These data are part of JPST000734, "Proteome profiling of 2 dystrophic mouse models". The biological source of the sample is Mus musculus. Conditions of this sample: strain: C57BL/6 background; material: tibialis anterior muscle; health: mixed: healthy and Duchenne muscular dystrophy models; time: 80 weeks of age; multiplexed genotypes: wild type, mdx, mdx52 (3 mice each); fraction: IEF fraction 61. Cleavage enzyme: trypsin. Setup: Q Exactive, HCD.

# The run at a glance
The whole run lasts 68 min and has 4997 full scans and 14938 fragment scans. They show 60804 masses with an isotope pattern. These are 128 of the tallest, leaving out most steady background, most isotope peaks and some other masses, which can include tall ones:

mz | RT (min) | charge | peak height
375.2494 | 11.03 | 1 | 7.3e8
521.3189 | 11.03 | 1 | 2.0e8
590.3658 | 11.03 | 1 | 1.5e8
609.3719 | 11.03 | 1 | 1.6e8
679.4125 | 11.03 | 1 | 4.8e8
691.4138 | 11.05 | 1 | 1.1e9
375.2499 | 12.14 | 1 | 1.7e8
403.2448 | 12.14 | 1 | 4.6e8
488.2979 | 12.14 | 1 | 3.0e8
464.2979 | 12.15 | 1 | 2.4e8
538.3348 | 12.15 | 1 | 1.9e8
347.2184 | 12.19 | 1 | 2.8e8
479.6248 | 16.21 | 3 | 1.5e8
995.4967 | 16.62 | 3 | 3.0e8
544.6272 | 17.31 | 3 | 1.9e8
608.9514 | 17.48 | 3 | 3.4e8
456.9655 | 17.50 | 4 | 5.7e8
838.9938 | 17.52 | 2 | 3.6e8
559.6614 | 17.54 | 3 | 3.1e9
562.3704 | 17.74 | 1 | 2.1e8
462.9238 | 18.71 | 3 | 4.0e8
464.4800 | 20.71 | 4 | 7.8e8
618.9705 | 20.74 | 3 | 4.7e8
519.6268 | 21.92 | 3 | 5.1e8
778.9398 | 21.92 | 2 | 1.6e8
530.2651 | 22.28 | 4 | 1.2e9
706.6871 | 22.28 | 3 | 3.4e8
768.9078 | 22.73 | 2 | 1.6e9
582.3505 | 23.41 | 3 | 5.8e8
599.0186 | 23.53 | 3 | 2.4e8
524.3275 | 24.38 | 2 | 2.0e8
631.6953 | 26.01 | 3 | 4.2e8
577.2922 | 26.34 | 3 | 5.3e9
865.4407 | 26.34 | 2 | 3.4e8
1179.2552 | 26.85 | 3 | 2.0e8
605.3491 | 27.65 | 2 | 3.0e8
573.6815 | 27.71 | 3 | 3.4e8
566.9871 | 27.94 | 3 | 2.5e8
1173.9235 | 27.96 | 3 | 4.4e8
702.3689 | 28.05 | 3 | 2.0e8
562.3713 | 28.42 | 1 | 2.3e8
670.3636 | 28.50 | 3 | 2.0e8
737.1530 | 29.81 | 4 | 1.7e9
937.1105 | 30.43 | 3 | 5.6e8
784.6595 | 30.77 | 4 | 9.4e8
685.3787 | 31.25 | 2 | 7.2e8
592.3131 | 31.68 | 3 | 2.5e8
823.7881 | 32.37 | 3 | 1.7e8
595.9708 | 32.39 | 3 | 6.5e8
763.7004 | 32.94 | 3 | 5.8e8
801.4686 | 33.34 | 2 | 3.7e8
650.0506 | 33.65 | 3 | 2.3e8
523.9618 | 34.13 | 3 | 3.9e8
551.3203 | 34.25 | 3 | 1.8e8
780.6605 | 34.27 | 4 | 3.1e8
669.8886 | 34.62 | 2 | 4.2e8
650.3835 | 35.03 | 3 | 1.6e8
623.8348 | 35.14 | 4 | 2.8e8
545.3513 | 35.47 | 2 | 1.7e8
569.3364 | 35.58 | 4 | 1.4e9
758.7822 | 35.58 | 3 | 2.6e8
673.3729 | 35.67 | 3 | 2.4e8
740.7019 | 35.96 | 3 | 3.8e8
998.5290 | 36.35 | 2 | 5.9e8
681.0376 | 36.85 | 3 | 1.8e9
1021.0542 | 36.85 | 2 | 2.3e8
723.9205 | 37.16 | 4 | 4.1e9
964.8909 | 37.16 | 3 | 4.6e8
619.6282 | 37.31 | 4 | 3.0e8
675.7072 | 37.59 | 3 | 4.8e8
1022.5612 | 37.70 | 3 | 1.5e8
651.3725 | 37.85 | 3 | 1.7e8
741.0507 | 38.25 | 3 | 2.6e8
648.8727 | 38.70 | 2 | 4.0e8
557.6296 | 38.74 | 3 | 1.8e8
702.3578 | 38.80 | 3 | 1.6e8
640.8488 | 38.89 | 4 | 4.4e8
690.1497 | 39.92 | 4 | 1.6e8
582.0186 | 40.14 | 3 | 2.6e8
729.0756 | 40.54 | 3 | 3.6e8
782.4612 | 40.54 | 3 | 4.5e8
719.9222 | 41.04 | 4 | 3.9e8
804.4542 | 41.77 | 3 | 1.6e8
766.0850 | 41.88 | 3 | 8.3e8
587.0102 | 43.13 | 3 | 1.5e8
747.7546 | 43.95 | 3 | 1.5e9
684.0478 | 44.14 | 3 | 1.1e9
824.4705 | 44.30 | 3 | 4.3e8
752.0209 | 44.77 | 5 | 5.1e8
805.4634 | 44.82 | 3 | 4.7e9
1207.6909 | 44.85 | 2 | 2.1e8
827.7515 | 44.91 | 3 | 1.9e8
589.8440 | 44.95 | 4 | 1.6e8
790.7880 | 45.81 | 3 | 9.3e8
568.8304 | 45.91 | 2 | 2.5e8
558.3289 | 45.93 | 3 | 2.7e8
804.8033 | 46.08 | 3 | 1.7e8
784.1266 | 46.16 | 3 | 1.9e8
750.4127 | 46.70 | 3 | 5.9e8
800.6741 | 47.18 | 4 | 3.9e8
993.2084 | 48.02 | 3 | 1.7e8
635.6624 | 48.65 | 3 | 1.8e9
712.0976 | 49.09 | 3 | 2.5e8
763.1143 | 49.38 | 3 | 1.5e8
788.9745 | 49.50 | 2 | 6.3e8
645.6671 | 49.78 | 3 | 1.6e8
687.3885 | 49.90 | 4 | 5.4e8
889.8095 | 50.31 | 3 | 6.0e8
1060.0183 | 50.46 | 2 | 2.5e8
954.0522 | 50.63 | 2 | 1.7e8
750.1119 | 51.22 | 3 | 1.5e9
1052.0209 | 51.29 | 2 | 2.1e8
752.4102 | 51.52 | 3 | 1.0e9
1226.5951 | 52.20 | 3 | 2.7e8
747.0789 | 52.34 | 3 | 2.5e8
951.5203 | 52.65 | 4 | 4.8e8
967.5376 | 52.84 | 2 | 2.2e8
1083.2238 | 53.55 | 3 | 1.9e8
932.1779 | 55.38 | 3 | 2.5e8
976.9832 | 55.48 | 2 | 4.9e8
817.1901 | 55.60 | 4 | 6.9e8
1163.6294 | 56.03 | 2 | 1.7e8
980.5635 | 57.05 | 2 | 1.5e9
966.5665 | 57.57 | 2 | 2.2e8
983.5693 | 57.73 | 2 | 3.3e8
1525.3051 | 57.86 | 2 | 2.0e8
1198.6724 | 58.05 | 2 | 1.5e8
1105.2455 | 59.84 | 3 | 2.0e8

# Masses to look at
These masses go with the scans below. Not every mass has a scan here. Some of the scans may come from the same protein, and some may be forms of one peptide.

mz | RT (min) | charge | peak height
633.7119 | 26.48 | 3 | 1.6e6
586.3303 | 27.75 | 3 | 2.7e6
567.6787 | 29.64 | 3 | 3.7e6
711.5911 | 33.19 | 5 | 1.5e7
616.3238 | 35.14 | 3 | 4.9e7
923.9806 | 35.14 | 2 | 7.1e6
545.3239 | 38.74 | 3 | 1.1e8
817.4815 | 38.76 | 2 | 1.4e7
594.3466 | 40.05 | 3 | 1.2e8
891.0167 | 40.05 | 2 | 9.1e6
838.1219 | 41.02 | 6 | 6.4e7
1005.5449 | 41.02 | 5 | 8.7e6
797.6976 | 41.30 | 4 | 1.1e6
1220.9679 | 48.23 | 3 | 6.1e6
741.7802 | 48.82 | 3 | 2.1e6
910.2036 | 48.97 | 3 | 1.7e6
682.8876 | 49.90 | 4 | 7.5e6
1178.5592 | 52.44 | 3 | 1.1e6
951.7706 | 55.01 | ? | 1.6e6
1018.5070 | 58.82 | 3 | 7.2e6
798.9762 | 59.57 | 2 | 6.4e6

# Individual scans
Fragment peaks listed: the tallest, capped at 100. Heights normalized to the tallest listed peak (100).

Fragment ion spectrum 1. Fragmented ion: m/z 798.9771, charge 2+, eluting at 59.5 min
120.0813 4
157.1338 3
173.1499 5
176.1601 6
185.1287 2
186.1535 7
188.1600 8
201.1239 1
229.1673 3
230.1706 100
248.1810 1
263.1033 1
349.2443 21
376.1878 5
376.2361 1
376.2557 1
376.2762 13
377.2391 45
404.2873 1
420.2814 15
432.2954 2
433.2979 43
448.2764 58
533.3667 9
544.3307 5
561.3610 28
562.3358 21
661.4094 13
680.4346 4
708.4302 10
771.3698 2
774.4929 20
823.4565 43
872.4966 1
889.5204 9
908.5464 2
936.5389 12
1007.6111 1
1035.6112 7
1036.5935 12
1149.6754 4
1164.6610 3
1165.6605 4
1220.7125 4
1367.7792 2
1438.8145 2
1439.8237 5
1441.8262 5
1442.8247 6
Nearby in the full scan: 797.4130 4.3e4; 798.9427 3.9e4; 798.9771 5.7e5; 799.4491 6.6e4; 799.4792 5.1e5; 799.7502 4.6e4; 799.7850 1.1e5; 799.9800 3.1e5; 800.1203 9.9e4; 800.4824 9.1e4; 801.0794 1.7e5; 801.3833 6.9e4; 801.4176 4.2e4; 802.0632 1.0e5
Peak identities:
y1 +K[TMT6plex] 376.2762
y2 +G 433.2979
y3 +E 562.3358
y4 +V 661.4094
y5 +L 774.4929
y6 +D 889.5204
y7 +F 1036.5935
y8 +L 1149.6754
y9 +A 1220.7125
b1 +[TMT6plex]-F 377.2391
b2 +A 448.2764
b3 +L 561.3610
b4 +F 708.4302
b5 +D 823.4565
b6 +L 936.5389
b7 +V 1035.6112
b8 +E 1164.6610
y3-18 544.3307
y6-17 872.4966
a1 349.2443
a2 420.2814
a3 533.3667
a4 680.4346
a6 908.5464
a7 1007.6111
AL-28 internal 157.1338
AL internal 185.1287
FD internal 263.1033
LFD internal 376.1878
imm(F) 120.0813
cleaved tag 230.1706
b8+i 1165.6605
Assignment: [TMT6plex]-FALFDLVEGK[TMT6plex]
Reliability: confident, 99%
Close rivals: none close
Source protein: Myomesin-1 (Myom1, Q62234)

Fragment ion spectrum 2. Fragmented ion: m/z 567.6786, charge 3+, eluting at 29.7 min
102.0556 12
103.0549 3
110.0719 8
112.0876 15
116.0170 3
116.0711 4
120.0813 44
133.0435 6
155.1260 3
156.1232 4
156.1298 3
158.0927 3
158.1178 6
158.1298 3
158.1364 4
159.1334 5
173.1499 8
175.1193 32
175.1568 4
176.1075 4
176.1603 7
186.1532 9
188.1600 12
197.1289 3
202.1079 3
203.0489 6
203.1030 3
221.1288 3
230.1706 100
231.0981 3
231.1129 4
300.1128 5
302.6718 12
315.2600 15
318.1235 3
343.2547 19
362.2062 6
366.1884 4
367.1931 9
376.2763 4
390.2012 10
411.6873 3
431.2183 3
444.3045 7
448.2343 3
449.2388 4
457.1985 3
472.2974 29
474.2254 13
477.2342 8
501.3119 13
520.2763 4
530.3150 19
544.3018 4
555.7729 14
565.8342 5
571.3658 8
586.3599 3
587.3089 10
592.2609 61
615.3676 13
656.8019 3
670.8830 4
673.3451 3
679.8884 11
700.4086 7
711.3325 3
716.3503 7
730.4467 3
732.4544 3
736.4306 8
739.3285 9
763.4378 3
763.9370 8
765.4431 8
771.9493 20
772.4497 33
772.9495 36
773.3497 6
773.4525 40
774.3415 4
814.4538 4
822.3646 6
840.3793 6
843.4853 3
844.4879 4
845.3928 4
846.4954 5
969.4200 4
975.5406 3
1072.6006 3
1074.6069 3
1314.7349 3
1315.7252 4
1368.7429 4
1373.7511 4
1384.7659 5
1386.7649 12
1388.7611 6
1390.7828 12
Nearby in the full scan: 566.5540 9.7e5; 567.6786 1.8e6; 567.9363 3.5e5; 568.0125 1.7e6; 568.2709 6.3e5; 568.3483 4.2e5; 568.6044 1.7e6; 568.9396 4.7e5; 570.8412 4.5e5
Peak identities:
y1 +K[TMT6plex] 376.2763
y3 +GD[Dehydrated] 530.3150
y5^2 +NK[TMT6plex] 501.3119
y6^2 +E 565.8342
y7^2 +V 615.3676
y8^2 +E 679.8884
b1 +[TMT6plex]-L 343.2547
b2 +E 472.2974
b3 +V 571.3658
b4 +E 700.4086
b5 +N 814.4538
b6^2 +K[TMT6plex] 586.3599
y8-18^2 670.8830
a1 315.2600
a2 444.3045
imm(E) 102.0556
cleaved tag 230.1706
Assignment: [TMT6plex]-LEVENK[TMT6plex]GD[Dehydrated]K[TMT6plex]
Reliability: fairly confident, 90%
Close rivals: none close
Source protein: Myomesin-1 (Myom1, Q62234)

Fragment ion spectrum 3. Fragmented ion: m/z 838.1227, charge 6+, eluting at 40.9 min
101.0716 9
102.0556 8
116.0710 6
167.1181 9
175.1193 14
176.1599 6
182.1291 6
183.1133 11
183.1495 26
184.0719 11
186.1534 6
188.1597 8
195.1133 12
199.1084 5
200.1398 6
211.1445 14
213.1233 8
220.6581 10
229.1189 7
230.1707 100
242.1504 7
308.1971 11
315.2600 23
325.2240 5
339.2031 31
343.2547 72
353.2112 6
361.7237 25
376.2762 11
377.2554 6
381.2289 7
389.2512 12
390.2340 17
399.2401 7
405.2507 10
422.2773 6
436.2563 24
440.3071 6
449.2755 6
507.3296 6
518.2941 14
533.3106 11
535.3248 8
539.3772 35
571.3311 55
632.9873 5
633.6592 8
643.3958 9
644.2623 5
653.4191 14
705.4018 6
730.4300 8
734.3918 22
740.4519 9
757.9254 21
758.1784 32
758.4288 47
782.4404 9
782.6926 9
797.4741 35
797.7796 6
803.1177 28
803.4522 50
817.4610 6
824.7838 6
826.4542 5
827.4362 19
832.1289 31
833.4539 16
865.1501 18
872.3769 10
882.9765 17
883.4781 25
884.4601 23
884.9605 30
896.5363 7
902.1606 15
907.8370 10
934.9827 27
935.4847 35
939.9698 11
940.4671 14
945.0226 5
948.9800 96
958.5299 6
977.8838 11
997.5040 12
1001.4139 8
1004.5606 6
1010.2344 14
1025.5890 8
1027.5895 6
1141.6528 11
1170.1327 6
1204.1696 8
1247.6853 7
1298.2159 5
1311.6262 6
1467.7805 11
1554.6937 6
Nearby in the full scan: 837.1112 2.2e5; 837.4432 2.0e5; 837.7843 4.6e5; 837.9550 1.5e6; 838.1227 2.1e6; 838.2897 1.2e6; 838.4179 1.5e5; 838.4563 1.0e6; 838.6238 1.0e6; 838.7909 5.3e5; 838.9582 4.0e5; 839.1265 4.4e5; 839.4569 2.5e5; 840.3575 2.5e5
Peak identities:
y1 +R 175.1193
y3 +IT 389.2512
y4 +E 518.2941
y7 +K[TMT6plex]HE 1141.6528
y7^2 571.3311
y10 +PND 1467.7805
y10^2 734.3918
y13^2 +PTV 882.9765
y17^2 1204.1696
y17^3 803.1177
y18^2 +S 1247.6853
y18^3 832.1289
y19^3 +V 865.1501
y20^3 +Q 907.8370
y22^3 +PL 977.8838
y23^3 +P 1010.2344
b1 +[TMT6plex]-L 343.2547
b2 +P 440.3071
b3 +V 539.3772
b4 +N 653.4191
b5 +S 740.4519
b6 +G 797.4741
b7 +V 896.5363
b8 +E 1025.5890
b11^2 +VER 705.4018
b13^2 +ED 827.4362
b14^2 +N 884.4601
b15^2 +E 948.9800
b16^2 +P 997.5040
b15-18^2 939.9698
b15-17^2 940.4671
a1 315.2600
PP-28 internal 167.1181
PL-28 internal 183.1495
PP internal 195.1133
PT internal 199.1084
PL internal 211.1445
VE internal 229.1189
LQ internal 242.1504
PPL internal 308.1971
PLQ internal 339.2031
PPPL internal 405.2507
PPLQ internal 436.2563
PPPLQ internal 533.3106
PPLQV internal 535.3248
PTSK[TMT6plex] internal 643.3958
imm(Q) 101.0716
imm(E) 102.0556
cleaved tag 230.1707
y17^3+i 803.4522
y13^2+i 883.4781
b14^2+i 884.9605
Assignment: [TMT6plex]-LPVNSGVEVEREDNEPPPLQVSPTSK[TMT6plex]PTVPNDK[TMT6plex]HEEITR via the M+2 peak
Reliability: confident, 98%
Close rivals: none close
Source protein: Cardiomyopathy-associated protein 5 (Cmya5, Q70KF4)

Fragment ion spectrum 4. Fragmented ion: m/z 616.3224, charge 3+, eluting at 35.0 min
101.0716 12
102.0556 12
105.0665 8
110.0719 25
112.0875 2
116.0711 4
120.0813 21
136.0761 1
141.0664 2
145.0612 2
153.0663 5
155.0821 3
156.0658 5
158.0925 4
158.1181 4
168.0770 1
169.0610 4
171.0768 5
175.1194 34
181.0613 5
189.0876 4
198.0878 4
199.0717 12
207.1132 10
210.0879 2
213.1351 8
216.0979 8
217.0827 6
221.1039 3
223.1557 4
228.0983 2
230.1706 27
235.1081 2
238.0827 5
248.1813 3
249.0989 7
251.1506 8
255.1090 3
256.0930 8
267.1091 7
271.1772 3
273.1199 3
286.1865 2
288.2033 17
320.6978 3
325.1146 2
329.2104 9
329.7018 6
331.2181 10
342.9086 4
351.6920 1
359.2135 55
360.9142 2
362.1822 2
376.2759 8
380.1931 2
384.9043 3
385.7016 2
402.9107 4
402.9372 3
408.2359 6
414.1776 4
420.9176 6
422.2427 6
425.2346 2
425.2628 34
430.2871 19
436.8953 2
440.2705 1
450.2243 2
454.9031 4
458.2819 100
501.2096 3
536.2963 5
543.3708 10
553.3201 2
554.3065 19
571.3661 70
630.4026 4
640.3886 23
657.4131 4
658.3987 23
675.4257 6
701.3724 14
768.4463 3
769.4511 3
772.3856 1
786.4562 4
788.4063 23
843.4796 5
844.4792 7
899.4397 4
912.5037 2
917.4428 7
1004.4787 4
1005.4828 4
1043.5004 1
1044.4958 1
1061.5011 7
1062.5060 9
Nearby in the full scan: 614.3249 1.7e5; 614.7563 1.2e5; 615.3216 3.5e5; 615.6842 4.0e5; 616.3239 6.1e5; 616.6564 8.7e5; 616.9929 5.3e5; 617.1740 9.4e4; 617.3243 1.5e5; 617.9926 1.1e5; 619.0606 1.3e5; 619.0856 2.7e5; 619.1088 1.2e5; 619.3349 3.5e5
Peak identities:
y1 +R 175.1194
y2 +I 288.2033
y3 +H 425.2628
y3^2 213.1351
y4 +E 554.3065
y5 +F 701.3724
y6 +S 788.4063
y7 +E 917.4428
y8 +S 1004.4787
y9 +G 1061.5011
b1 +[TMT6plex]-E 359.2135
b2 +V 458.2819
b3 +L 571.3661
b4 +S 658.3987
b5 +Q 786.4562
b6 +G 843.4796
y1-17 158.0925
y2-17 271.1772
y3-17 408.2359
y4-18 536.2963
y6-18^2 385.7016
y7-18 899.4397
y7-18^2 450.2243
y9-18 1043.5004
b2-18 440.2705
b4-18 640.3886
b5-18 768.4463
b7-18 912.5037
a1 331.2181
a2 430.2871
a3 543.3708
a4 630.4026
GS internal 145.0612
SE-28 internal 189.0876
SQ-18 internal 198.0878
SE-18 internal 199.0717
SF-28 internal 207.1132
SQ internal 216.0979
SE internal 217.0827
HI-28 internal 223.1557
SF internal 235.1081
EH-18 internal 249.0989
HI internal 251.1506
SQG-18 internal 255.1090
EH internal 267.1091
SQG internal 273.1199
EHI-18 internal 362.1822
EHI internal 380.1931
FEH internal 414.1776
SFEH internal 501.2096
imm(Q) 101.0716
imm(E) 102.0556
imm(H) 110.0719
imm(R-17) 112.0875
imm(F) 120.0813
cleaved tag 230.1706
y8+i 1005.4828
y9-18+i 1044.4958
y9+i 1062.5060
Assignment: [TMT6plex]-EVLSQGSESFEHIR
Reliability: confident, 99%
Close rivals: none close
Source protein: Cardiomyopathy-associated protein 5 (Cmya5, Q70KF4)

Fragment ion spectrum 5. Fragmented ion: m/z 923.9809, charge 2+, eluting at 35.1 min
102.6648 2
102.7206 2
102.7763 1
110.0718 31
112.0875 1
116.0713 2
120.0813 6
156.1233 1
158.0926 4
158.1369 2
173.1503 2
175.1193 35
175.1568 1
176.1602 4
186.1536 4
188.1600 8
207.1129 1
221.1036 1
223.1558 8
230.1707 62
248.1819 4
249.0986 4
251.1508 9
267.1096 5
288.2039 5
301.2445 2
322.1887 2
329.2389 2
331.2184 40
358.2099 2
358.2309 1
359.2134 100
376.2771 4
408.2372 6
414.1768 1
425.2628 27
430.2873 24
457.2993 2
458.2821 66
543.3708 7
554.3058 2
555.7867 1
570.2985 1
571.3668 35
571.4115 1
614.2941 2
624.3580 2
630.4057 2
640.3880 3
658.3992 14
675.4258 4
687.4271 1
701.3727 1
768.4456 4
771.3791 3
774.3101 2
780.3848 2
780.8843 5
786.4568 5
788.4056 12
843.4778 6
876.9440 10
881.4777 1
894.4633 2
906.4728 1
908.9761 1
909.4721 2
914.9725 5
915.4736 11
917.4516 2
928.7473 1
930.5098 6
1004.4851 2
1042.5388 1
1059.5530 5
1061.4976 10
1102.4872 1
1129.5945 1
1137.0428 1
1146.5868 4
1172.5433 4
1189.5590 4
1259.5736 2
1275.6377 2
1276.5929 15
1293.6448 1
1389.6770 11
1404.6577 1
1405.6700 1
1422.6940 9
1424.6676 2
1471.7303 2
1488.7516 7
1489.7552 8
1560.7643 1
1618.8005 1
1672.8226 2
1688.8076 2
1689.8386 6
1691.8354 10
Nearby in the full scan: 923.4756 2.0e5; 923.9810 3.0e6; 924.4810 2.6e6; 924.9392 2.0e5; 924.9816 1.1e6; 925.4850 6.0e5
The same neutral mass as scan 4, in a different charge state and at about the same time. Recurring here: scan 4's y2, y3, y4, y5, y6, y7, y8 and y9.
Peak identities:
y1 +R 175.1193
y2 +I 288.2039
y3 +H 425.2628
y4 +E 554.3058
y5 +F 701.3727
y6 +S 788.4056
y7 +E 917.4516
y8 +S 1004.4851
y9 +G 1061.4976
y10 +Q 1189.5590
y11 +S 1276.5929
y12 +L 1389.6770
y13 +V 1488.7516
b1 +[TMT6plex]-E 359.2134
b2 +V 458.2821
b3 +L 571.3668
b4 +S 658.3992
b5 +Q 786.4568
b6 +G 843.4778
b7 +S 930.5098
b8 +E 1059.5530
b9 +S 1146.5868
b10 +F 1293.6448
b11 +E 1422.6940
b12^2 +H 780.3848
y1-17 158.0926
y3-17 408.2372
y6-17 771.3791
y10-17 1172.5433
y11-17 1259.5736
y13-17 1471.7303
b4-18 640.3880
b5-18 768.4456
b10-18 1275.6377
b11-17 1405.6700
a1 331.2184
a2 430.2873
a3 543.3708
a4 630.4057
precursor-18^2 914.9725
precursor-17^2 915.4736
HI-28 internal 223.1558
EH-18 internal 249.0986
HI internal 251.1508
EH internal 267.1096
FEH internal 414.1768
imm(H) 110.0718
imm(R-17) 112.0875
imm(F) 120.0813
cleaved tag 230.1707
y13+i 1489.7552
Assignment: [TMT6plex]-EVLSQGSESFEHIR
Reliability: confident, 99%
Close rivals: none close
Source protein: Cardiomyopathy-associated protein 5 (Cmya5, Q70KF4)

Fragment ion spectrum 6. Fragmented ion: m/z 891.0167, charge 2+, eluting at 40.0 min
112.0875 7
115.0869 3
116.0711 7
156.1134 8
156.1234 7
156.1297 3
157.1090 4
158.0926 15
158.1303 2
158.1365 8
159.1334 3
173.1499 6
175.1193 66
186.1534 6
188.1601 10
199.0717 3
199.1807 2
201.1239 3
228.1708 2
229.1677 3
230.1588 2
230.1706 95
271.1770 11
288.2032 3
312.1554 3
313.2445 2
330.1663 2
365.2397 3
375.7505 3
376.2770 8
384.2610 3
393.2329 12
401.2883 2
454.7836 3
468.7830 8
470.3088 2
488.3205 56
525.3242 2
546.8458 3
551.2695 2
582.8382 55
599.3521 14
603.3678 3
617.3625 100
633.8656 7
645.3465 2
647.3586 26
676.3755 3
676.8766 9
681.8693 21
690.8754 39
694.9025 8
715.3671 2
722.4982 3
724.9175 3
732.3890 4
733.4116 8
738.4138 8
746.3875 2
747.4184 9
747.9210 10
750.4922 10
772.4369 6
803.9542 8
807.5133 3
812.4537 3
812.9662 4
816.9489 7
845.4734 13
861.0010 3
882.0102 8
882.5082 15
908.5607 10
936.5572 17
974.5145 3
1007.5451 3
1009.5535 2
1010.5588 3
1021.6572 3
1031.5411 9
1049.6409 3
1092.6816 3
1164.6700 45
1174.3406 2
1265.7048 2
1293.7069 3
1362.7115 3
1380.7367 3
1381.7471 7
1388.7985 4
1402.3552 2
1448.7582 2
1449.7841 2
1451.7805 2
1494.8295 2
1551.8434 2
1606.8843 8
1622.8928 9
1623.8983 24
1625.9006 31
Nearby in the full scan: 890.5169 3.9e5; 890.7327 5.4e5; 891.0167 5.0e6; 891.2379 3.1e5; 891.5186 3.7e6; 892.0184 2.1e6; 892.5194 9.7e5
Peak identities:
y1 +R 175.1193
y2 +L 288.2032
y3 +L 401.2883
y4 +S 488.3205
y5 +E 617.3625
y6 +D 732.3890
y7 +L 845.4734
y8 +E 974.5145
y9 +G 1031.5411
y10 +K[TMT6plex] 1388.7985
y10^2 694.9025
b1 +[TMT6plex]-Y 393.2329
b2 +K[TMT6plex] 750.4922
b3 +G 807.5133
b4 +E 936.5572
b5 +L 1049.6409
b5^2 525.3242
b6 +D 1164.6700
b6^2 582.8382
b7 +E 1293.7069
b7^2 647.3586
b8 +S 1380.7367
b8^2 690.8754
b9^2 +L 747.4184
b10^2 +L 803.9542
y1-18 157.1090
y1-17 158.0926
y2-17 271.1770
y3-17 384.2610
y4-18 470.3088
y5-18 599.3521
y6-17 715.3671
b8-18^2 681.8693
b9-18^2 738.4138
a1 365.2397
a2 722.4982
a4 908.5607
precursor-18^2 882.0102
precursor-17^2 882.5082
SL internal 201.1239
ESL-18 internal 312.1554
ESL internal 330.1663
imm(R-17) 112.0875
cleaved tag 230.1706
b9^2+i 747.9210
Assignment: [TMT6plex]-YK[TMT6plex]GELDESLLR
Reliability: confident, 99%
Close rivals: none close
Source protein: Myomesin-1 (Myom1, Q62234)

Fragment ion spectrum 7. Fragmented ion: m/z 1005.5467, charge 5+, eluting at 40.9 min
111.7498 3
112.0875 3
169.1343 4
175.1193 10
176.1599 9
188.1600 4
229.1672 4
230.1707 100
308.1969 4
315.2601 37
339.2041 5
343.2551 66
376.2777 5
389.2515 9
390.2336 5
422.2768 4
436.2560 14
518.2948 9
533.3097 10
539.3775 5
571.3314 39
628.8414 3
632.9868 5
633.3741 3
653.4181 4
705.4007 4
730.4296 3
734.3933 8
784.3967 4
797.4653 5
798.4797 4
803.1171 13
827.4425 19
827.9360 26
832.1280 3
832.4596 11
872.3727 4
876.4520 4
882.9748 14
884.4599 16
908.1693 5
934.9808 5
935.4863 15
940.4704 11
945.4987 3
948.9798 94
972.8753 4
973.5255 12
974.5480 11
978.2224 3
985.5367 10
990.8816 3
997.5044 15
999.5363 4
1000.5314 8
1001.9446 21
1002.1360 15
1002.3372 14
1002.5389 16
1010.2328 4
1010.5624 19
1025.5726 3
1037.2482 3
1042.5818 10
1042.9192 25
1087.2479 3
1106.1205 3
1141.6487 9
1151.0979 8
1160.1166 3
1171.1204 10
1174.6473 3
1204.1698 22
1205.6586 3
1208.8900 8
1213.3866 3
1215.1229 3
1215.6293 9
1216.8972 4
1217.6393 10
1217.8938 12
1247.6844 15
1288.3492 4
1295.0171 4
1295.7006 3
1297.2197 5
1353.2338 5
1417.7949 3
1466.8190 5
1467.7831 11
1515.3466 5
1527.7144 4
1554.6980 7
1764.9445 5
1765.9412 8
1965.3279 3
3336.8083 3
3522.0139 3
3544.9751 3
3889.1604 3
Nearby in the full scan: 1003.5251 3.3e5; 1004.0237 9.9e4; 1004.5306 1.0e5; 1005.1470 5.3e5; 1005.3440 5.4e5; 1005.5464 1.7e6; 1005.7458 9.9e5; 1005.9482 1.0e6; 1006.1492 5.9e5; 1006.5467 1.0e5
Peak identities:
y1 +R 175.1193
y3 +IT 389.2515
y4 +E 518.2948
y6 +HE 784.3967
y7 +K[TMT6plex] 1141.6487
y7^2 571.3314
y8^2 +D 628.8414
y10 +PN 1467.7831
y10^2 734.3933
y13 +PTV 1764.9445
y13^2 882.9748
y17^2 1204.1698
y17^3 803.1171
y18^2 +S 1247.6844
y18^3 832.1280
y19^2 +V 1297.2197
y21^2 +LQ 1417.7949
y23^3 +PP 1010.2328
y24^3 +P 1042.5818
b1 +[TMT6plex]-L 343.2551
b3 +PV 539.3775
b4 +N 653.4181
b6 +SG 797.4653
b8 +VE 1025.5726
b11^2 +VER 705.4007
b13^2 +ED 827.4425
b14^2 +N 884.4599
b15^2 +E 948.9798
b16^2 +P 997.5044
b19^2 +PPL 1151.0979
b20^2 +Q 1215.1229
b15-17^2 940.4704
b27-18 3336.8083
a1 315.2601
PPL internal 308.1969
PLQ internal 339.2041
PPLQ internal 436.2560
PPPLQ internal 533.3097
imm(R-17) 112.0875
cleaved tag 230.1707
y18^3+i 832.4596
y23^3+i 1010.5624
y24^3+i 1042.9192
b20^2+i 1215.6293
y13+i 1765.9412
Assignment: [TMT6plex]-LPVNSGVEVEREDNEPPPLQVSPTSK[TMT6plex]PTVPNDK[TMT6plex]HEEITR via the M+2 peak
Reliability: fairly confident, 95%
Close rivals: none close
Source protein: Cardiomyopathy-associated protein 5 (Cmya5, Q70KF4)

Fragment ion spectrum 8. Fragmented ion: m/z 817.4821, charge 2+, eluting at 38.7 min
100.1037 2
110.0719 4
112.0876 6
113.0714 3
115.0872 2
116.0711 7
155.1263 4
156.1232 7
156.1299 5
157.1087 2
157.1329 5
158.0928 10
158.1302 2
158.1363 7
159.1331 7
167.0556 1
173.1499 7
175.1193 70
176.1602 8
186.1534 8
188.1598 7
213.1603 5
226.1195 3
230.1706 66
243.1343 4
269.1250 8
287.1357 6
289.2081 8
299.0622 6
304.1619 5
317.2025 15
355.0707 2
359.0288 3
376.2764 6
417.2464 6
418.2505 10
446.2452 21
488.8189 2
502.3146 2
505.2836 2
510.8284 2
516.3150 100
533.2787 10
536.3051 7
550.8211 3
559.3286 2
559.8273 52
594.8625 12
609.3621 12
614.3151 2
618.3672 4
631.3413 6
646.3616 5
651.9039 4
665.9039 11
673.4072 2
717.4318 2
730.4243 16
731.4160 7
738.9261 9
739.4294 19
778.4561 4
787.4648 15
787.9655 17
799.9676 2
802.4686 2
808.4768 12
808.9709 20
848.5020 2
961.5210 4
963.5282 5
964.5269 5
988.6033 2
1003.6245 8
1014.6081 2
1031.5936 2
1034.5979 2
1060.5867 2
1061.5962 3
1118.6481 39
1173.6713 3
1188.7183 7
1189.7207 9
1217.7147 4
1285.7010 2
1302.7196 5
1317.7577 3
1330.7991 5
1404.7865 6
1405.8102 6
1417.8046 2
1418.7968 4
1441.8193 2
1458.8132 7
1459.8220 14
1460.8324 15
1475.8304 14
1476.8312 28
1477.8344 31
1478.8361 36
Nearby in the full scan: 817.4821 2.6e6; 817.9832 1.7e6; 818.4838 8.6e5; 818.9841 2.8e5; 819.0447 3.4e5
Peak identities:
y1 +R 175.1193
y2 +E 304.1619
y3 +L 417.2464
y4 +V 516.3150
y5 +D 631.3413
y6 +K[TMT6plex] 988.6033
y8 +SL 1188.7183
y8^2 594.8625
y9 +E 1317.7577
b1 +[TMT6plex]-S 317.2025
b2 +E 446.2452
b3 +S 533.2787
b4 +L 646.3616
b5 +K[TMT6plex] 1003.6245
b5^2 502.3146
b6 +D 1118.6481
b6^2 559.8273
b7 +V 1217.7147
b7^2 609.3621
b8 +L 1330.7991
b8^2 665.9039
b9^2 +E 730.4243
y1-18 157.1087
y1-17 158.0928
y2-17 287.1357
y5-17 614.3151
b6-18^2 550.8211
a1 289.2081
a2 418.2505
a3 505.2836
a4 618.3672
a7 1189.7207
precursor-18^2 808.4768
precursor-17^2 808.9709
VL internal 213.1603
LE internal 243.1343
SLK[TMT6plex]D internal 673.4072
imm(R-17) 112.0876
cleaved tag 230.1706
Assignment: [TMT6plex]-SESLK[TMT6plex]DVLER
Reliability: confident, 99%
Close rivals: none close
Source protein: Bisphosphoglycerate mutase (Bpgm, P15327)

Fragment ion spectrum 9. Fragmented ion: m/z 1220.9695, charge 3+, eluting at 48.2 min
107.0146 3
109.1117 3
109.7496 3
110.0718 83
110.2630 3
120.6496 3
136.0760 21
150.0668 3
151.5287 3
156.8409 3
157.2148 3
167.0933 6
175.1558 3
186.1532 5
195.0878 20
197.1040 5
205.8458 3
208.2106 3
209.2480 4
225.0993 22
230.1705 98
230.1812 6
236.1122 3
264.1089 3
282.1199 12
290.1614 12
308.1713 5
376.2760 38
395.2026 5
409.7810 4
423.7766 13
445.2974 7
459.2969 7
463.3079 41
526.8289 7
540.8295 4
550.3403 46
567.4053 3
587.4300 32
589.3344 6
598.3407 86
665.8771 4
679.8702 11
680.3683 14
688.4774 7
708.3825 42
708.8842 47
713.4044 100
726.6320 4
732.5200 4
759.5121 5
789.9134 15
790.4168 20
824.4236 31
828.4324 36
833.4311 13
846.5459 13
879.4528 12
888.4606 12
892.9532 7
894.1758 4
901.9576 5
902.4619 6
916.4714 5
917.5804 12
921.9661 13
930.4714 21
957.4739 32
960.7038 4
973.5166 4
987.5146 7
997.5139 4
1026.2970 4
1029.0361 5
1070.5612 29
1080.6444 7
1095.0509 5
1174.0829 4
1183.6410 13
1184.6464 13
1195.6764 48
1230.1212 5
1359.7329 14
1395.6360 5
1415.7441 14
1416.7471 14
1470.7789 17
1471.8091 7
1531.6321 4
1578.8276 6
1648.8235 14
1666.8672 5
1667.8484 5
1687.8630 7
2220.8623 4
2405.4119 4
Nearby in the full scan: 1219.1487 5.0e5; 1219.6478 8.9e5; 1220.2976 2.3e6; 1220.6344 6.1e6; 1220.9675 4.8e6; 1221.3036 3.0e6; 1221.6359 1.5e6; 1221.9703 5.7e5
Peak identities:
y1 +K[TMT6plex] 376.2760
y2 +S 463.3079
y3 +S 550.3403
y4 +Y 713.4044
y5 +D 828.4324
y6 +E 957.4739
y7 +L 1070.5612
y8 +L 1183.6410
y11 +SSL 1470.7789
y16^2 997.5139
b1 +[TMT6plex]-K[TMT6plex] 587.4300
b2 +T 688.4774
b3 +A 759.5121
b4 +S 846.5459
b4^2 423.7766
b5 +A 917.5804
b5^2 459.2969
b6 +Y 1080.6444
b6^2 540.8295
b7 +D 1195.6764
b7^2 598.3407
b8^2 +Y 679.8702
b9 +G 1415.7441
b9^2 708.3825
b10 +Y 1578.8276
b10^2 789.9134
b11^2 +S 833.4311
b12^2 +H 901.9576
b13^2 +G 930.4714
b16^2 +LTD 1095.0509
y2-18 445.2974
b7-18^2 589.3344
b11-17 1648.8235
b11-18^2 824.4236
b12-18^2 892.9532
b13-17^2 921.9661
b19-17^2 1230.1212
HG-28 internal 167.0933
HG internal 195.0878
SH-28 internal 197.1040
SH internal 225.0993
SHG-18 internal 264.1089
SHG internal 282.1199
HGL internal 308.1713
SHGL internal 395.2026
imm(H) 110.0718
imm(Y) 136.0760
cleaved tag 230.1705
b8^2+i 680.3683
b9^2+i 708.8842
b10^2+i 790.4168
b12^2+i 902.4619
y8+i 1184.6464
b9+i 1416.7471
Assignment: [TMT6plex]-K[TMT6plex]TASAYDYGYSHGLTDSSLLLEDYSSK[TMT6plex] via the M+2 peak
Reliability: confident, 99%
Close rivals: none close
Source protein: Myomesin-1 (Myom1, Q62234)

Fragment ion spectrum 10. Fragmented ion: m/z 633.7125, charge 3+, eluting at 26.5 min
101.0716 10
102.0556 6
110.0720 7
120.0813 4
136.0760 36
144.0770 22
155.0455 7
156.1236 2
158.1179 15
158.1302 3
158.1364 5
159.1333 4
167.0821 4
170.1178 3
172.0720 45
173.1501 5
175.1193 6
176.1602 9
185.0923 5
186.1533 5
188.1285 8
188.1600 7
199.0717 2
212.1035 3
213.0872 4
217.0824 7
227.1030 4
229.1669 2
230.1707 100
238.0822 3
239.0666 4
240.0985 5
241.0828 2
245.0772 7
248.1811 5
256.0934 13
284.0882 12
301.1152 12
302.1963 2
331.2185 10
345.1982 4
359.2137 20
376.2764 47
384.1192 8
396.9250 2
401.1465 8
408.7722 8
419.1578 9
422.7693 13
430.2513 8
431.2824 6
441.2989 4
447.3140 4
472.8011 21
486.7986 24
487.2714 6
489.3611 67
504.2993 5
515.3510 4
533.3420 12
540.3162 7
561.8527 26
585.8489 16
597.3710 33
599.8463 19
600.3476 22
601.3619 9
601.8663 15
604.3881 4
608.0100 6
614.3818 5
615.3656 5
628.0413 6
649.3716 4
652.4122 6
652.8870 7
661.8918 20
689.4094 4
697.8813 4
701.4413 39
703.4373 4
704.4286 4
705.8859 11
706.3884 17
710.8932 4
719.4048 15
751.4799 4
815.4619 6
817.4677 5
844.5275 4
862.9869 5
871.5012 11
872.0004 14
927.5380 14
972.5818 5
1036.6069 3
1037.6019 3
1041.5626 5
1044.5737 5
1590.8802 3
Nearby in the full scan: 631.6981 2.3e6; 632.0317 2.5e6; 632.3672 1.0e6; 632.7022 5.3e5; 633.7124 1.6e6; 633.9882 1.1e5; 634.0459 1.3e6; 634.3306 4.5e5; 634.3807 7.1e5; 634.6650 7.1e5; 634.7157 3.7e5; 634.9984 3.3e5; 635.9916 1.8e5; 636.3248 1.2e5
Peak identities:
y1 +K[TMT6plex] 376.2764
y2 +L 489.3611
y3 +D 604.3881
y4 +P 701.4413
y6 +PE 927.5380
b1 +[TMT6plex]-E 359.2137
b2 +A 430.2513
b3 +G 487.2714
b4 +K[TMT6plex] 844.5275
b4^2 422.7693
b5 +Q 972.5818
b5^2 486.7986
b7^2 +PE 599.8463
b9^2 +PD 705.8859
a1 331.2185
precursor-17^3 628.0413
AGK[TMT6plex]Q internal 614.3818
imm(Q) 101.0716
imm(E) 102.0556
cleaved tag 230.1707
b7^2+i 600.3476
b9^2+i 706.3884
Assignment: [TMT6plex]-EAGK[TMT6plex]QPEPDLK[TMT6plex]
Reliability: confident, 99%
Close rivals: none close
Source protein: Inter-alpha-trypsin inhibitor heavy chain H5 (Itih5, Q8BJD1)

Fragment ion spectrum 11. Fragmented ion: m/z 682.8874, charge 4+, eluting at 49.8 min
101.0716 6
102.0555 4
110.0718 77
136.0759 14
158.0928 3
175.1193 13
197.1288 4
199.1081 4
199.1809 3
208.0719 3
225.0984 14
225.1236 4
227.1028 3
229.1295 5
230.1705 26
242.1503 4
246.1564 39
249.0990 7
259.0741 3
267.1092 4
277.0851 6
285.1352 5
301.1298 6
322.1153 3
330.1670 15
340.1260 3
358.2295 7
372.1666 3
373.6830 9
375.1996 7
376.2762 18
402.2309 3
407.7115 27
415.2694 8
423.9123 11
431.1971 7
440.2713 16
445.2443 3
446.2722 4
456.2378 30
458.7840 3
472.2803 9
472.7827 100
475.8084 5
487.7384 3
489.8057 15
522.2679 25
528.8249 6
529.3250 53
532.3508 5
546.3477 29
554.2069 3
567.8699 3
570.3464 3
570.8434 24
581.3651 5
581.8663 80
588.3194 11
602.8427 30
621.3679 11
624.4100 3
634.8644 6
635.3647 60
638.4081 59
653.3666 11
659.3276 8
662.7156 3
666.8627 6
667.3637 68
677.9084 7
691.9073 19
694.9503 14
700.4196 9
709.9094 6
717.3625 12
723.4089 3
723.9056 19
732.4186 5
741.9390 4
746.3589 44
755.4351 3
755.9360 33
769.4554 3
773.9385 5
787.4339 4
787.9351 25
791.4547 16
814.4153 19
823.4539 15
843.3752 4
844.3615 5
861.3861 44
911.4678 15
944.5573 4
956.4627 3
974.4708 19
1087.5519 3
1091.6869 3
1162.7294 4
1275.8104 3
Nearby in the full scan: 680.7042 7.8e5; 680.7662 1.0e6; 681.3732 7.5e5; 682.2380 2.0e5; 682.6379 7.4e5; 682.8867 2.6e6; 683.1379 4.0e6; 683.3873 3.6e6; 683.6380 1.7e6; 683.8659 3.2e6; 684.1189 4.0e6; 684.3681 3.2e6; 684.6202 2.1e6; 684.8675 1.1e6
Peak identities:
y1 +K[TMT6plex] 376.2762
y2^2 +D 246.1564
y3 +D[Dehydrated] 588.3194
y4 +E 717.3625
y5 +P 814.4153
y5^2 407.7115
y6 +P 911.4678
y6^2 456.2378
b3^2 +[TMT6plex]-K[TMT6plex]YE 440.2713
b4^2 +V 489.8057
b5 +L 1091.6869
b5^2 546.3477
b6 +A 1162.7294
b6^2 581.8663
b7 +L 1275.8104
b7^2 638.4081
b8^2 +L 694.9503
imm(E) 102.0555
imm(H) 110.0718
imm(Y) 136.0759
cleaved tag 230.1705
Assignment: [TMT6plex]-K[TMT6plex]YEVLALLYHEPPED[Dehydrated]DK[TMT6plex]
Reliability: tentative, 45%
Close rivals: [TMT6plex]-K[TMT6plex]YEVLALLYHEPPEDD[Dehydrated]K[TMT6plex] - tentative, 45%
Source protein: Calsequestrin-1 (Casq1, O09165)

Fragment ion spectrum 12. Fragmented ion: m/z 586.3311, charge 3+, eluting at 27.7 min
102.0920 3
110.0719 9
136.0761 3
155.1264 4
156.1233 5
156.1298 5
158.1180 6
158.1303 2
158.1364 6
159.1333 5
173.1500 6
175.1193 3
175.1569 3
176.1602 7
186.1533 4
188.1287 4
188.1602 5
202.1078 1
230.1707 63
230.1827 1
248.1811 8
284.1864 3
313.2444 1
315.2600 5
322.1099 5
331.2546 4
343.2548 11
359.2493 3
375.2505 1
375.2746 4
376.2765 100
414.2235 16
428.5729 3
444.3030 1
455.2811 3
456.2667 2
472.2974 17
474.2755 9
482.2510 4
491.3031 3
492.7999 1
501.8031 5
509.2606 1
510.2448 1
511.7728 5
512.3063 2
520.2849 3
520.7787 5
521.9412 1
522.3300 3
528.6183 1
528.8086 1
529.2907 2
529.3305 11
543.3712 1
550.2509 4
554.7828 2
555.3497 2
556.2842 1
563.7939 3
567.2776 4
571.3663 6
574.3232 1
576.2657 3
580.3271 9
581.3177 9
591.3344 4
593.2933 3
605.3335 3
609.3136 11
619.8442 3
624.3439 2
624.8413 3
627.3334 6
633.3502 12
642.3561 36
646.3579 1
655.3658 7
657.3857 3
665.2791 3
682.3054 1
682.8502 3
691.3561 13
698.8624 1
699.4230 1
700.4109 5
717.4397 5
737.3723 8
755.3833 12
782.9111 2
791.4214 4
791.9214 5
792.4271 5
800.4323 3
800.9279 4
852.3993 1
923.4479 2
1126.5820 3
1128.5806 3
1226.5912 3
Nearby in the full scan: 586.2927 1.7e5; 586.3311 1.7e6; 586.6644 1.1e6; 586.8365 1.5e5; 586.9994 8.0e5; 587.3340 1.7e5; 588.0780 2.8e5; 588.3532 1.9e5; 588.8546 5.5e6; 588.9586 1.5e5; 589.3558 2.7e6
Peak identities: nothing assigned
Assignment: no confident match

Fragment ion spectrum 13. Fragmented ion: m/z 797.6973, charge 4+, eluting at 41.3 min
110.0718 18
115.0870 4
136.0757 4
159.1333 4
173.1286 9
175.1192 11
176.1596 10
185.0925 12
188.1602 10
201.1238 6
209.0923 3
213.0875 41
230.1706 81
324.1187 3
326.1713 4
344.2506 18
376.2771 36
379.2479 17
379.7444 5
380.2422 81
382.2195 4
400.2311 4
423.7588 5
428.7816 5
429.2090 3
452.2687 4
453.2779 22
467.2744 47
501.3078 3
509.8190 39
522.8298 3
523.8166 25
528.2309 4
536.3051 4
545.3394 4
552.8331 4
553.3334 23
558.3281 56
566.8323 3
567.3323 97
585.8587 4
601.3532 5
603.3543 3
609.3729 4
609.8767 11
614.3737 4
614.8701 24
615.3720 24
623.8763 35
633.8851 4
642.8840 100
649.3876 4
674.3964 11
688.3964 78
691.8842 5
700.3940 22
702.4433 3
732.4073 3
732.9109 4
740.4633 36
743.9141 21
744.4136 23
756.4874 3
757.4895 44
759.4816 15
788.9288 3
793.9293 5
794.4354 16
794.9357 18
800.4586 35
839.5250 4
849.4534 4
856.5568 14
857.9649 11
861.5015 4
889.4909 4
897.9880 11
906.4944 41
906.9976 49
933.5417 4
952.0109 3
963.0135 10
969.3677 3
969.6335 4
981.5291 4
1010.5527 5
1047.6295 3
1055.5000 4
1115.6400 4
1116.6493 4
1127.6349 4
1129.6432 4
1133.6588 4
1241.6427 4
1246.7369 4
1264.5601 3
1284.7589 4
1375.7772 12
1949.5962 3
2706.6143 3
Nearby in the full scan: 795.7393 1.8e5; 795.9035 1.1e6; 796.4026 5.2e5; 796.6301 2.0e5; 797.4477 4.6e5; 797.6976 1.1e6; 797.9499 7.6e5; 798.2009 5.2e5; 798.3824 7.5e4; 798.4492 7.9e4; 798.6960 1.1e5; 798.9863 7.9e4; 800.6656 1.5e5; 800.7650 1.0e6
Peak identities:
y1 +K[TMT6plex] 376.2771
y4 +PQR 757.4895
y4^2 379.2479
y5 +V 856.5568
y5^2 428.7816
y6 +I 969.6335
y8^2 +SN 585.8587
y9^2 +G 614.3737
y10 +G 1284.7589
y10^2 642.8840
y11^2 +N[Deamidated] 700.3940
y12^2 +S 743.9141
y13^2 +L 800.4586
y14^2 +D 857.9649
y15^2 +P 906.4944
b3 +[TMT6plex]-GK[TMT6plex]D 759.4816
b3^2 380.2422
b4^2 +S 423.7588
b5 +S 933.5417
b5^2 467.2744
b6^2 +I 523.8166
b7 +S 1133.6588
b7^2 567.3323
b8 +L 1246.7369
b8^2 623.8763
b9 +E 1375.7772
b9^2 688.3964
b11^2 +PD 794.4354
b14^2 +LSN[Deamidated] 952.0109
y4-17 740.4633
y5-17 839.5250
y11-17^2 691.8842
y14-17^2 849.4534
y15-17^2 897.9880
b7-18 1115.6400
b7-18^2 558.3281
b8-18^2 614.8701
SI-28 internal 173.1286
PD-28 internal 185.0925
SI internal 201.1238
PD internal 213.0875
PDL internal 326.1713
PQR internal 382.2195
PDLSN[Deamidated] internal 528.2309
cleaved tag 230.1706
b8-18^2+i 615.3720
y12^2+i 744.4136
b11^2+i 794.9357
y15^2+i 906.9976
b7-18+i 1116.6493
Assignment: [TMT6plex]-GK[TMT6plex]DSSISLEPDLSN[Deamidated]GGSNIVPQRK[TMT6plex] via the M+1 peak
Reliability: fairly confident, 90%
Close rivals: none close
Source protein: Cardiomyopathy-associated protein 5 (Cmya5, Q70KF4)

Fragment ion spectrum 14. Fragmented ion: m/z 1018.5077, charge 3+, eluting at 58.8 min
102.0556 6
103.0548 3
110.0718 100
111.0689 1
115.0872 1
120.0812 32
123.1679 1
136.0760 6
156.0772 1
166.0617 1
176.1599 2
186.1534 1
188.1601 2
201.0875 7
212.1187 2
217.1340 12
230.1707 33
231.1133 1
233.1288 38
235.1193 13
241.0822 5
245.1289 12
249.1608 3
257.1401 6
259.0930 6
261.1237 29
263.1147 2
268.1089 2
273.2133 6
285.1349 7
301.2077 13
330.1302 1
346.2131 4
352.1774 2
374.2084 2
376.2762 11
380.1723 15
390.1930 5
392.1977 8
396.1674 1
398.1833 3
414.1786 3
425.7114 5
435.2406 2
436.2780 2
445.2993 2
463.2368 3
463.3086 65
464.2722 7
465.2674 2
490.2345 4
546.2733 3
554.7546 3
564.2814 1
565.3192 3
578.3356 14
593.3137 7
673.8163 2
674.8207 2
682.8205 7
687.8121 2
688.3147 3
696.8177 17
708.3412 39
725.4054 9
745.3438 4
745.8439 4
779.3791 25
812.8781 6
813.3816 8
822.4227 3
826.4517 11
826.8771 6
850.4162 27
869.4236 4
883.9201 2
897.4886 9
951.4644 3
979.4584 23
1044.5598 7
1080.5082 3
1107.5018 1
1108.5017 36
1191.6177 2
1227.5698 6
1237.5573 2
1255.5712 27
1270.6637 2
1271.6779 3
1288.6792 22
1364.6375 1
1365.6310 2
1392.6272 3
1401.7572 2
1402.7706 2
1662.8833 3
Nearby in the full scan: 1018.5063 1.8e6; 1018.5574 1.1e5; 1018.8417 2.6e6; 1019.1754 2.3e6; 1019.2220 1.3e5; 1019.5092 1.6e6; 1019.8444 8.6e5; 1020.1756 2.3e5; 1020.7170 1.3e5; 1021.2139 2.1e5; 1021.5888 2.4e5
Peak identities:
y1 +K[TMT6plex] 376.2762
y2 +S 463.3086
y3 +D 578.3356
y4 +F 725.4054
y5 +T 826.4517
y6 +A 897.4886
y7 +F 1044.5598
y8 +F 1191.6177
y9 +P 1288.6792
y10 +I 1401.7572
b1 +[TMT6plex]-A 301.2077
b2 +Y 464.2722
b3 +E 593.3137
b4 +D 708.3412
b5 +A 779.3791
b6 +A 850.4162
b7 +E 979.4584
b8 +E 1108.5017
b9 +F 1255.5712
b10 +H 1392.6272
b10^2 696.8177
b11^2 +P 745.3438
b12^2 +Y 826.8771
y2-18 445.2993
y9-18 1270.6637
b9-18 1237.5573
b10-18^2 687.8121
a1 273.2133
a2 436.2780
a3 565.3192
a6 822.4227
a7 951.4644
a8 1080.5082
a9 1227.5698
a10 1364.6375
AE internal 201.0875
PF-28 internal 217.1340
PY-28 internal 233.1288
HP internal 235.1193
EE-18 internal 241.0822
PF internal 245.1289
FH-28 internal 257.1401
EE internal 259.0930
PY internal 261.1237
FH internal 285.1349
AEE internal 330.1302
PYI internal 374.2084
PFF internal 392.1977
EFH-18 internal 396.1674
HPY internal 398.1833
EFH internal 414.1786
PFFA internal 463.2368
PFFAT internal 564.2814
imm(E) 102.0556
imm(H) 110.0718
imm(F) 120.0812
imm(Y) 136.0760
cleaved tag 230.1707
b10-18^2+i 688.3147
b11^2+i 745.8439
y9-18+i 1271.6779
y10+i 1402.7706
Assignment: [TMT6plex]-AYEDAAEEFHPYIPFFATFDSK[TMT6plex]
Reliability: confident, 99%
Close rivals: none close
Source protein: Calsequestrin-1 (Casq1, O09165)

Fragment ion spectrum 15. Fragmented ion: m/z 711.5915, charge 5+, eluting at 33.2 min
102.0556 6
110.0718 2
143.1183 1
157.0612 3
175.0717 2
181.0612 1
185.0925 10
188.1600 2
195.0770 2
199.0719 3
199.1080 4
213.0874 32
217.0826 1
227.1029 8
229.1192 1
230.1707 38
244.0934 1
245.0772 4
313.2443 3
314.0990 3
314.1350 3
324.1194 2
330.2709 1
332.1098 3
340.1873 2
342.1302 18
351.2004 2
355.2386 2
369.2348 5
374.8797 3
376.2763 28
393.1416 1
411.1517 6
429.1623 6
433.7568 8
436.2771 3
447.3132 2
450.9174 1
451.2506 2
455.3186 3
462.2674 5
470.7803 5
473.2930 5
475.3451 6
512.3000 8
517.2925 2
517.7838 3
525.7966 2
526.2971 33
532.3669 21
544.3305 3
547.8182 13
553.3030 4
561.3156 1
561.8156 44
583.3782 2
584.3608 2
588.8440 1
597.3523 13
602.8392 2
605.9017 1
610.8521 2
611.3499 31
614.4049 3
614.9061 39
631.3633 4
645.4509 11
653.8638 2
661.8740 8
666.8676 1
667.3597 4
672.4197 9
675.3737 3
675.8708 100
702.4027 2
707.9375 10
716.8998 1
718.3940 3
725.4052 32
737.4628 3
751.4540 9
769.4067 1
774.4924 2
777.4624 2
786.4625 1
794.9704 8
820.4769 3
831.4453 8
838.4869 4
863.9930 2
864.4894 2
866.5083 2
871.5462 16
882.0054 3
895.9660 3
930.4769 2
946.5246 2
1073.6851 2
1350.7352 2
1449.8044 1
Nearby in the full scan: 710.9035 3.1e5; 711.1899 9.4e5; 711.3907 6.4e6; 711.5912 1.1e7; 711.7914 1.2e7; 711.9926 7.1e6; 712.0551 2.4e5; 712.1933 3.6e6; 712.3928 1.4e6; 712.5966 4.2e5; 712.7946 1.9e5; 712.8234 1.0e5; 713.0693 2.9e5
Peak identities:
y1 +K[TMT6plex] 376.2763
y2 +V 475.3451
y3 +G 532.3669
y4 +L 645.4509
y5 +E 774.4924
y6 +P 871.5462
y6^2 436.2771
y7^2 +K[TMT6plex] 614.9061
y8^2 +D 672.4197
y9^2 +A 707.9375
y10^2 +S 751.4540
y11^2 +S 794.9704
y12^2 +S 838.4869
y13^2 +S 882.0054
y14^2 +E 946.5246
b4 737.4628
b4^2 369.2348
b5 +E 866.5083
b5^2 433.7568
b6^2 +G 462.2674
b7^2 +Q 526.2971
b7^3 351.2004
b8^2 +A 561.8156
b8^3 374.8797
b9^2 +V 611.3499
b10 +E 1350.7352
b10^2 675.8708
b10^3 450.9174
b11 +V 1449.8044
b11^2 725.4052
b13^2 +PD 831.4453
b14^2 +E 895.9660
y7-18^2 605.9017
y11-17^2 786.4625
b3-17 583.3782
b7-18^2 517.2925
b7-17^2 517.7838
b8-17^2 553.3030
b9-17^2 602.8392
b10-18^2 666.8676
b10-17^2 667.3597
b15-18^2 930.4769
SS-18 internal 157.0612
SS internal 175.0717
PD-28 internal 185.0925
ES-18 internal 199.0719
PE-28 internal 199.1080
PD internal 213.0874
ES internal 217.0826
PE internal 227.1029
VE internal 229.1192
DE internal 245.0772
DES-18 internal 314.0990
PDE-18 internal 324.1194
DES internal 332.1098
PEL internal 340.1873
PDE internal 342.1302
PDES internal 429.1623
K[TMT6plex]P internal 455.3186
DK[TMT6plex] internal 473.2930
ADK[TMT6plex] internal 544.3305
K[TMT6plex]PE internal 584.3608
SADK[TMT6plex] internal 631.3633
imm(E) 102.0556
imm(H) 110.0718
cleaved tag 230.1707
b10^3+i 451.2506
Assignment: [TMT6plex]-RTLHEGQAVEVPDESSSSADK[TMT6plex]PELGVK[TMT6plex] via the M+1 peak
Reliability: confident, 99%
Close rivals: none close
Source protein: Cardiomyopathy-associated protein 5 (Cmya5, Q70KF4)

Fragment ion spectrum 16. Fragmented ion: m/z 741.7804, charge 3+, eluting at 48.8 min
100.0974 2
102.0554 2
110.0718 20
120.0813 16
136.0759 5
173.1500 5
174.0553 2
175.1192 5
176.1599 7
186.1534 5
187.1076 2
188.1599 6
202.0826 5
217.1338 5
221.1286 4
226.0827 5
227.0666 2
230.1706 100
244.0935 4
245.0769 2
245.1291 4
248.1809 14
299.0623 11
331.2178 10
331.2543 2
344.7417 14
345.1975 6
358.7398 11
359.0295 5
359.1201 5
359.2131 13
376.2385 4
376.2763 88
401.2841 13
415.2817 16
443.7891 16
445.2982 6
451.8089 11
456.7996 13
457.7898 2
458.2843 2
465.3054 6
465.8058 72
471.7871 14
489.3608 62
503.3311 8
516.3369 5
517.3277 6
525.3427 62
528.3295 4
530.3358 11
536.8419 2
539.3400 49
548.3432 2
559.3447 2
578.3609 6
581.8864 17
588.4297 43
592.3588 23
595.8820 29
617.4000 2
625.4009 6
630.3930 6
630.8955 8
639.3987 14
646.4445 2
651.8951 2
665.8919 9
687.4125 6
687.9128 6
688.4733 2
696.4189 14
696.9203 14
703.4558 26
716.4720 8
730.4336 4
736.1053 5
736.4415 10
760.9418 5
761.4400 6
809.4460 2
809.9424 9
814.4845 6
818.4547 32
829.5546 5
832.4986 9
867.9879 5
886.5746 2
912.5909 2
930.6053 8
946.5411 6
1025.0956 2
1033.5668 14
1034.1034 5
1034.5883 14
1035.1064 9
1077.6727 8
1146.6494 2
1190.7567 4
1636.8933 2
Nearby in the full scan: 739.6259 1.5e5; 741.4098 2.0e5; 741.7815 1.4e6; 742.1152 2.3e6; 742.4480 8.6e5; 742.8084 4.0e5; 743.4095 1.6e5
Peak identities:
y1 +K[TMT6plex] 376.2763
y2 +L 489.3608
y3 +V 588.4297
y4 +D 703.4558
y5 +E 832.4986
y6 +N 946.5411
y7 +S 1033.5668
y8 +L 1146.6494
b1 +[TMT6plex]-E 359.2131
b2 +K[TMT6plex] 716.4720
b2^2 358.7398
b3 +L 829.5546
b3^2 415.2817
b4 +T 930.6053
b4^2 465.8058
b5 +F 1077.6727
b5^2 539.3400
b6 +L 1190.7567
b6^2 595.8820
b7^2 +S 639.3987
b8^2 +N 696.4189
b9^2 +E 760.9418
b10^2 +D 818.4547
b11^2 +V 867.9879
y5-18 814.4845
b4-18 912.5909
b4-18^2 456.7996
b5-18^2 530.3358
b7-18^2 630.3930
b8-18^2 687.4125
b8-17^2 687.9128
b10-18^2 809.4460
b10-17^2 809.9424
a1 331.2178
a2 688.4733
precursor-17^3 736.1053
SN internal 202.0826
NE-18 internal 226.0827
ED-18 internal 227.0666
NE internal 244.0935
ED internal 245.0769
NED internal 359.1201
imm(E) 102.0554
imm(F) 120.0813
cleaved tag 230.1706
b7-18^2+i 630.8955
b8^2+i 696.9203
precursor-17^3+i 736.4415
b9^2+i 761.4400
Assignment: [TMT6plex]-EK[TMT6plex]LTFLSNEDVLK[TMT6plex]
Reliability: confident, 99%
Close rivals: none close
Source protein: Cardiomyopathy-associated protein 5 (Cmya5, Q70KF4)

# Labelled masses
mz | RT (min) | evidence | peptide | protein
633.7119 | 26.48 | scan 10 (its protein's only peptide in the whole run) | [TMT6plex]-EAGK[TMT6plex]QPEPDLK[TMT6plex] | Itih5 (rests on one peptide)
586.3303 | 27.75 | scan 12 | unknown | -
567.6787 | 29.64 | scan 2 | [TMT6plex]-LEVENK[TMT6plex]GD[Dehydrated]K[TMT6plex] | Myom1
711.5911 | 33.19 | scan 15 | [TMT6plex]-RTLHEGQAVEVPDESSSSADK[TMT6plex]PELGVK[TMT6plex] via the M+1 peak | Cmya5
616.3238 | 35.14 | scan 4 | [TMT6plex]-EVLSQGSESFEHIR | Cmya5
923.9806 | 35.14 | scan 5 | [TMT6plex]-EVLSQGSESFEHIR | Cmya5
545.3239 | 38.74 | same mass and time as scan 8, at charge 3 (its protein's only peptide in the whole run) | [TMT6plex]-SESLK[TMT6plex]DVLER | Bpgm (rests on one peptide)
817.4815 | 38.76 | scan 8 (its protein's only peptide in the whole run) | [TMT6plex]-SESLK[TMT6plex]DVLER | Bpgm (rests on one peptide)
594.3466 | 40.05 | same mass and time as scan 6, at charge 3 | [TMT6plex]-YK[TMT6plex]GELDESLLR | Myom1
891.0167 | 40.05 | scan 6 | [TMT6plex]-YK[TMT6plex]GELDESLLR | Myom1
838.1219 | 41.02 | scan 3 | [TMT6plex]-LPVNSGVEVEREDNEPPPLQVSPTSK[TMT6plex]PTVPNDK[TMT6plex]HEEITR via the M+2 peak | Cmya5
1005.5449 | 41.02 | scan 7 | [TMT6plex]-LPVNSGVEVEREDNEPPPLQVSPTSK[TMT6plex]PTVPNDK[TMT6plex]HEEITR via the M+2 peak | Cmya5
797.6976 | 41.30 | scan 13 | [TMT6plex]-GK[TMT6plex]DSSISLEPDLSN[Deamidated]GGSNIVPQRK[TMT6plex] via the M+1 peak | Cmya5
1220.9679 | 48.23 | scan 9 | [TMT6plex]-K[TMT6plex]TASAYDYGYSHGLTDSSLLLEDYSSK[TMT6plex] via the M+2 peak | Myom1
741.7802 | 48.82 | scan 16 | [TMT6plex]-EK[TMT6plex]LTFLSNEDVLK[TMT6plex] | Cmya5
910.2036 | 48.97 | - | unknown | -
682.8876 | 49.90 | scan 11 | [TMT6plex]-K[TMT6plex]YEVLALLYHEPPED[Dehydrated]DK[TMT6plex] (site uncertain) | Casq1
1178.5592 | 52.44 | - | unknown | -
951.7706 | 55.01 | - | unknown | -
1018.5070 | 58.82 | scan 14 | [TMT6plex]-AYEDAAEEFHPYIPFFATFDSK[TMT6plex] | Casq1
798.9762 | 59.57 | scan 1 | [TMT6plex]-FALFDLVEGK[TMT6plex] | Myom1

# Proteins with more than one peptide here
- Scans 1, 2, 6 and 9: 4 peptides of Myomesin-1 (Myom1, Q62234). These scans cover residues 96-122, 353-363, 677-686 and 1166-1174 of its 1667 residues.
- Scans 3, 4, 5, 7, 13, 15 and 16: 5 peptides of Cardiomyopathy-associated protein 5 (Cmya5, Q70KF4). These scans cover residues 262-285, 1590-1628, 1767-1793, 2061-2073 and 3122-3135 of its 3739 residues.
- Scans 11 and 14: 2 peptides of Calsequestrin-1 (Casq1, O09165). These scans cover residues 63-79 and 196-217 of its 405 residues.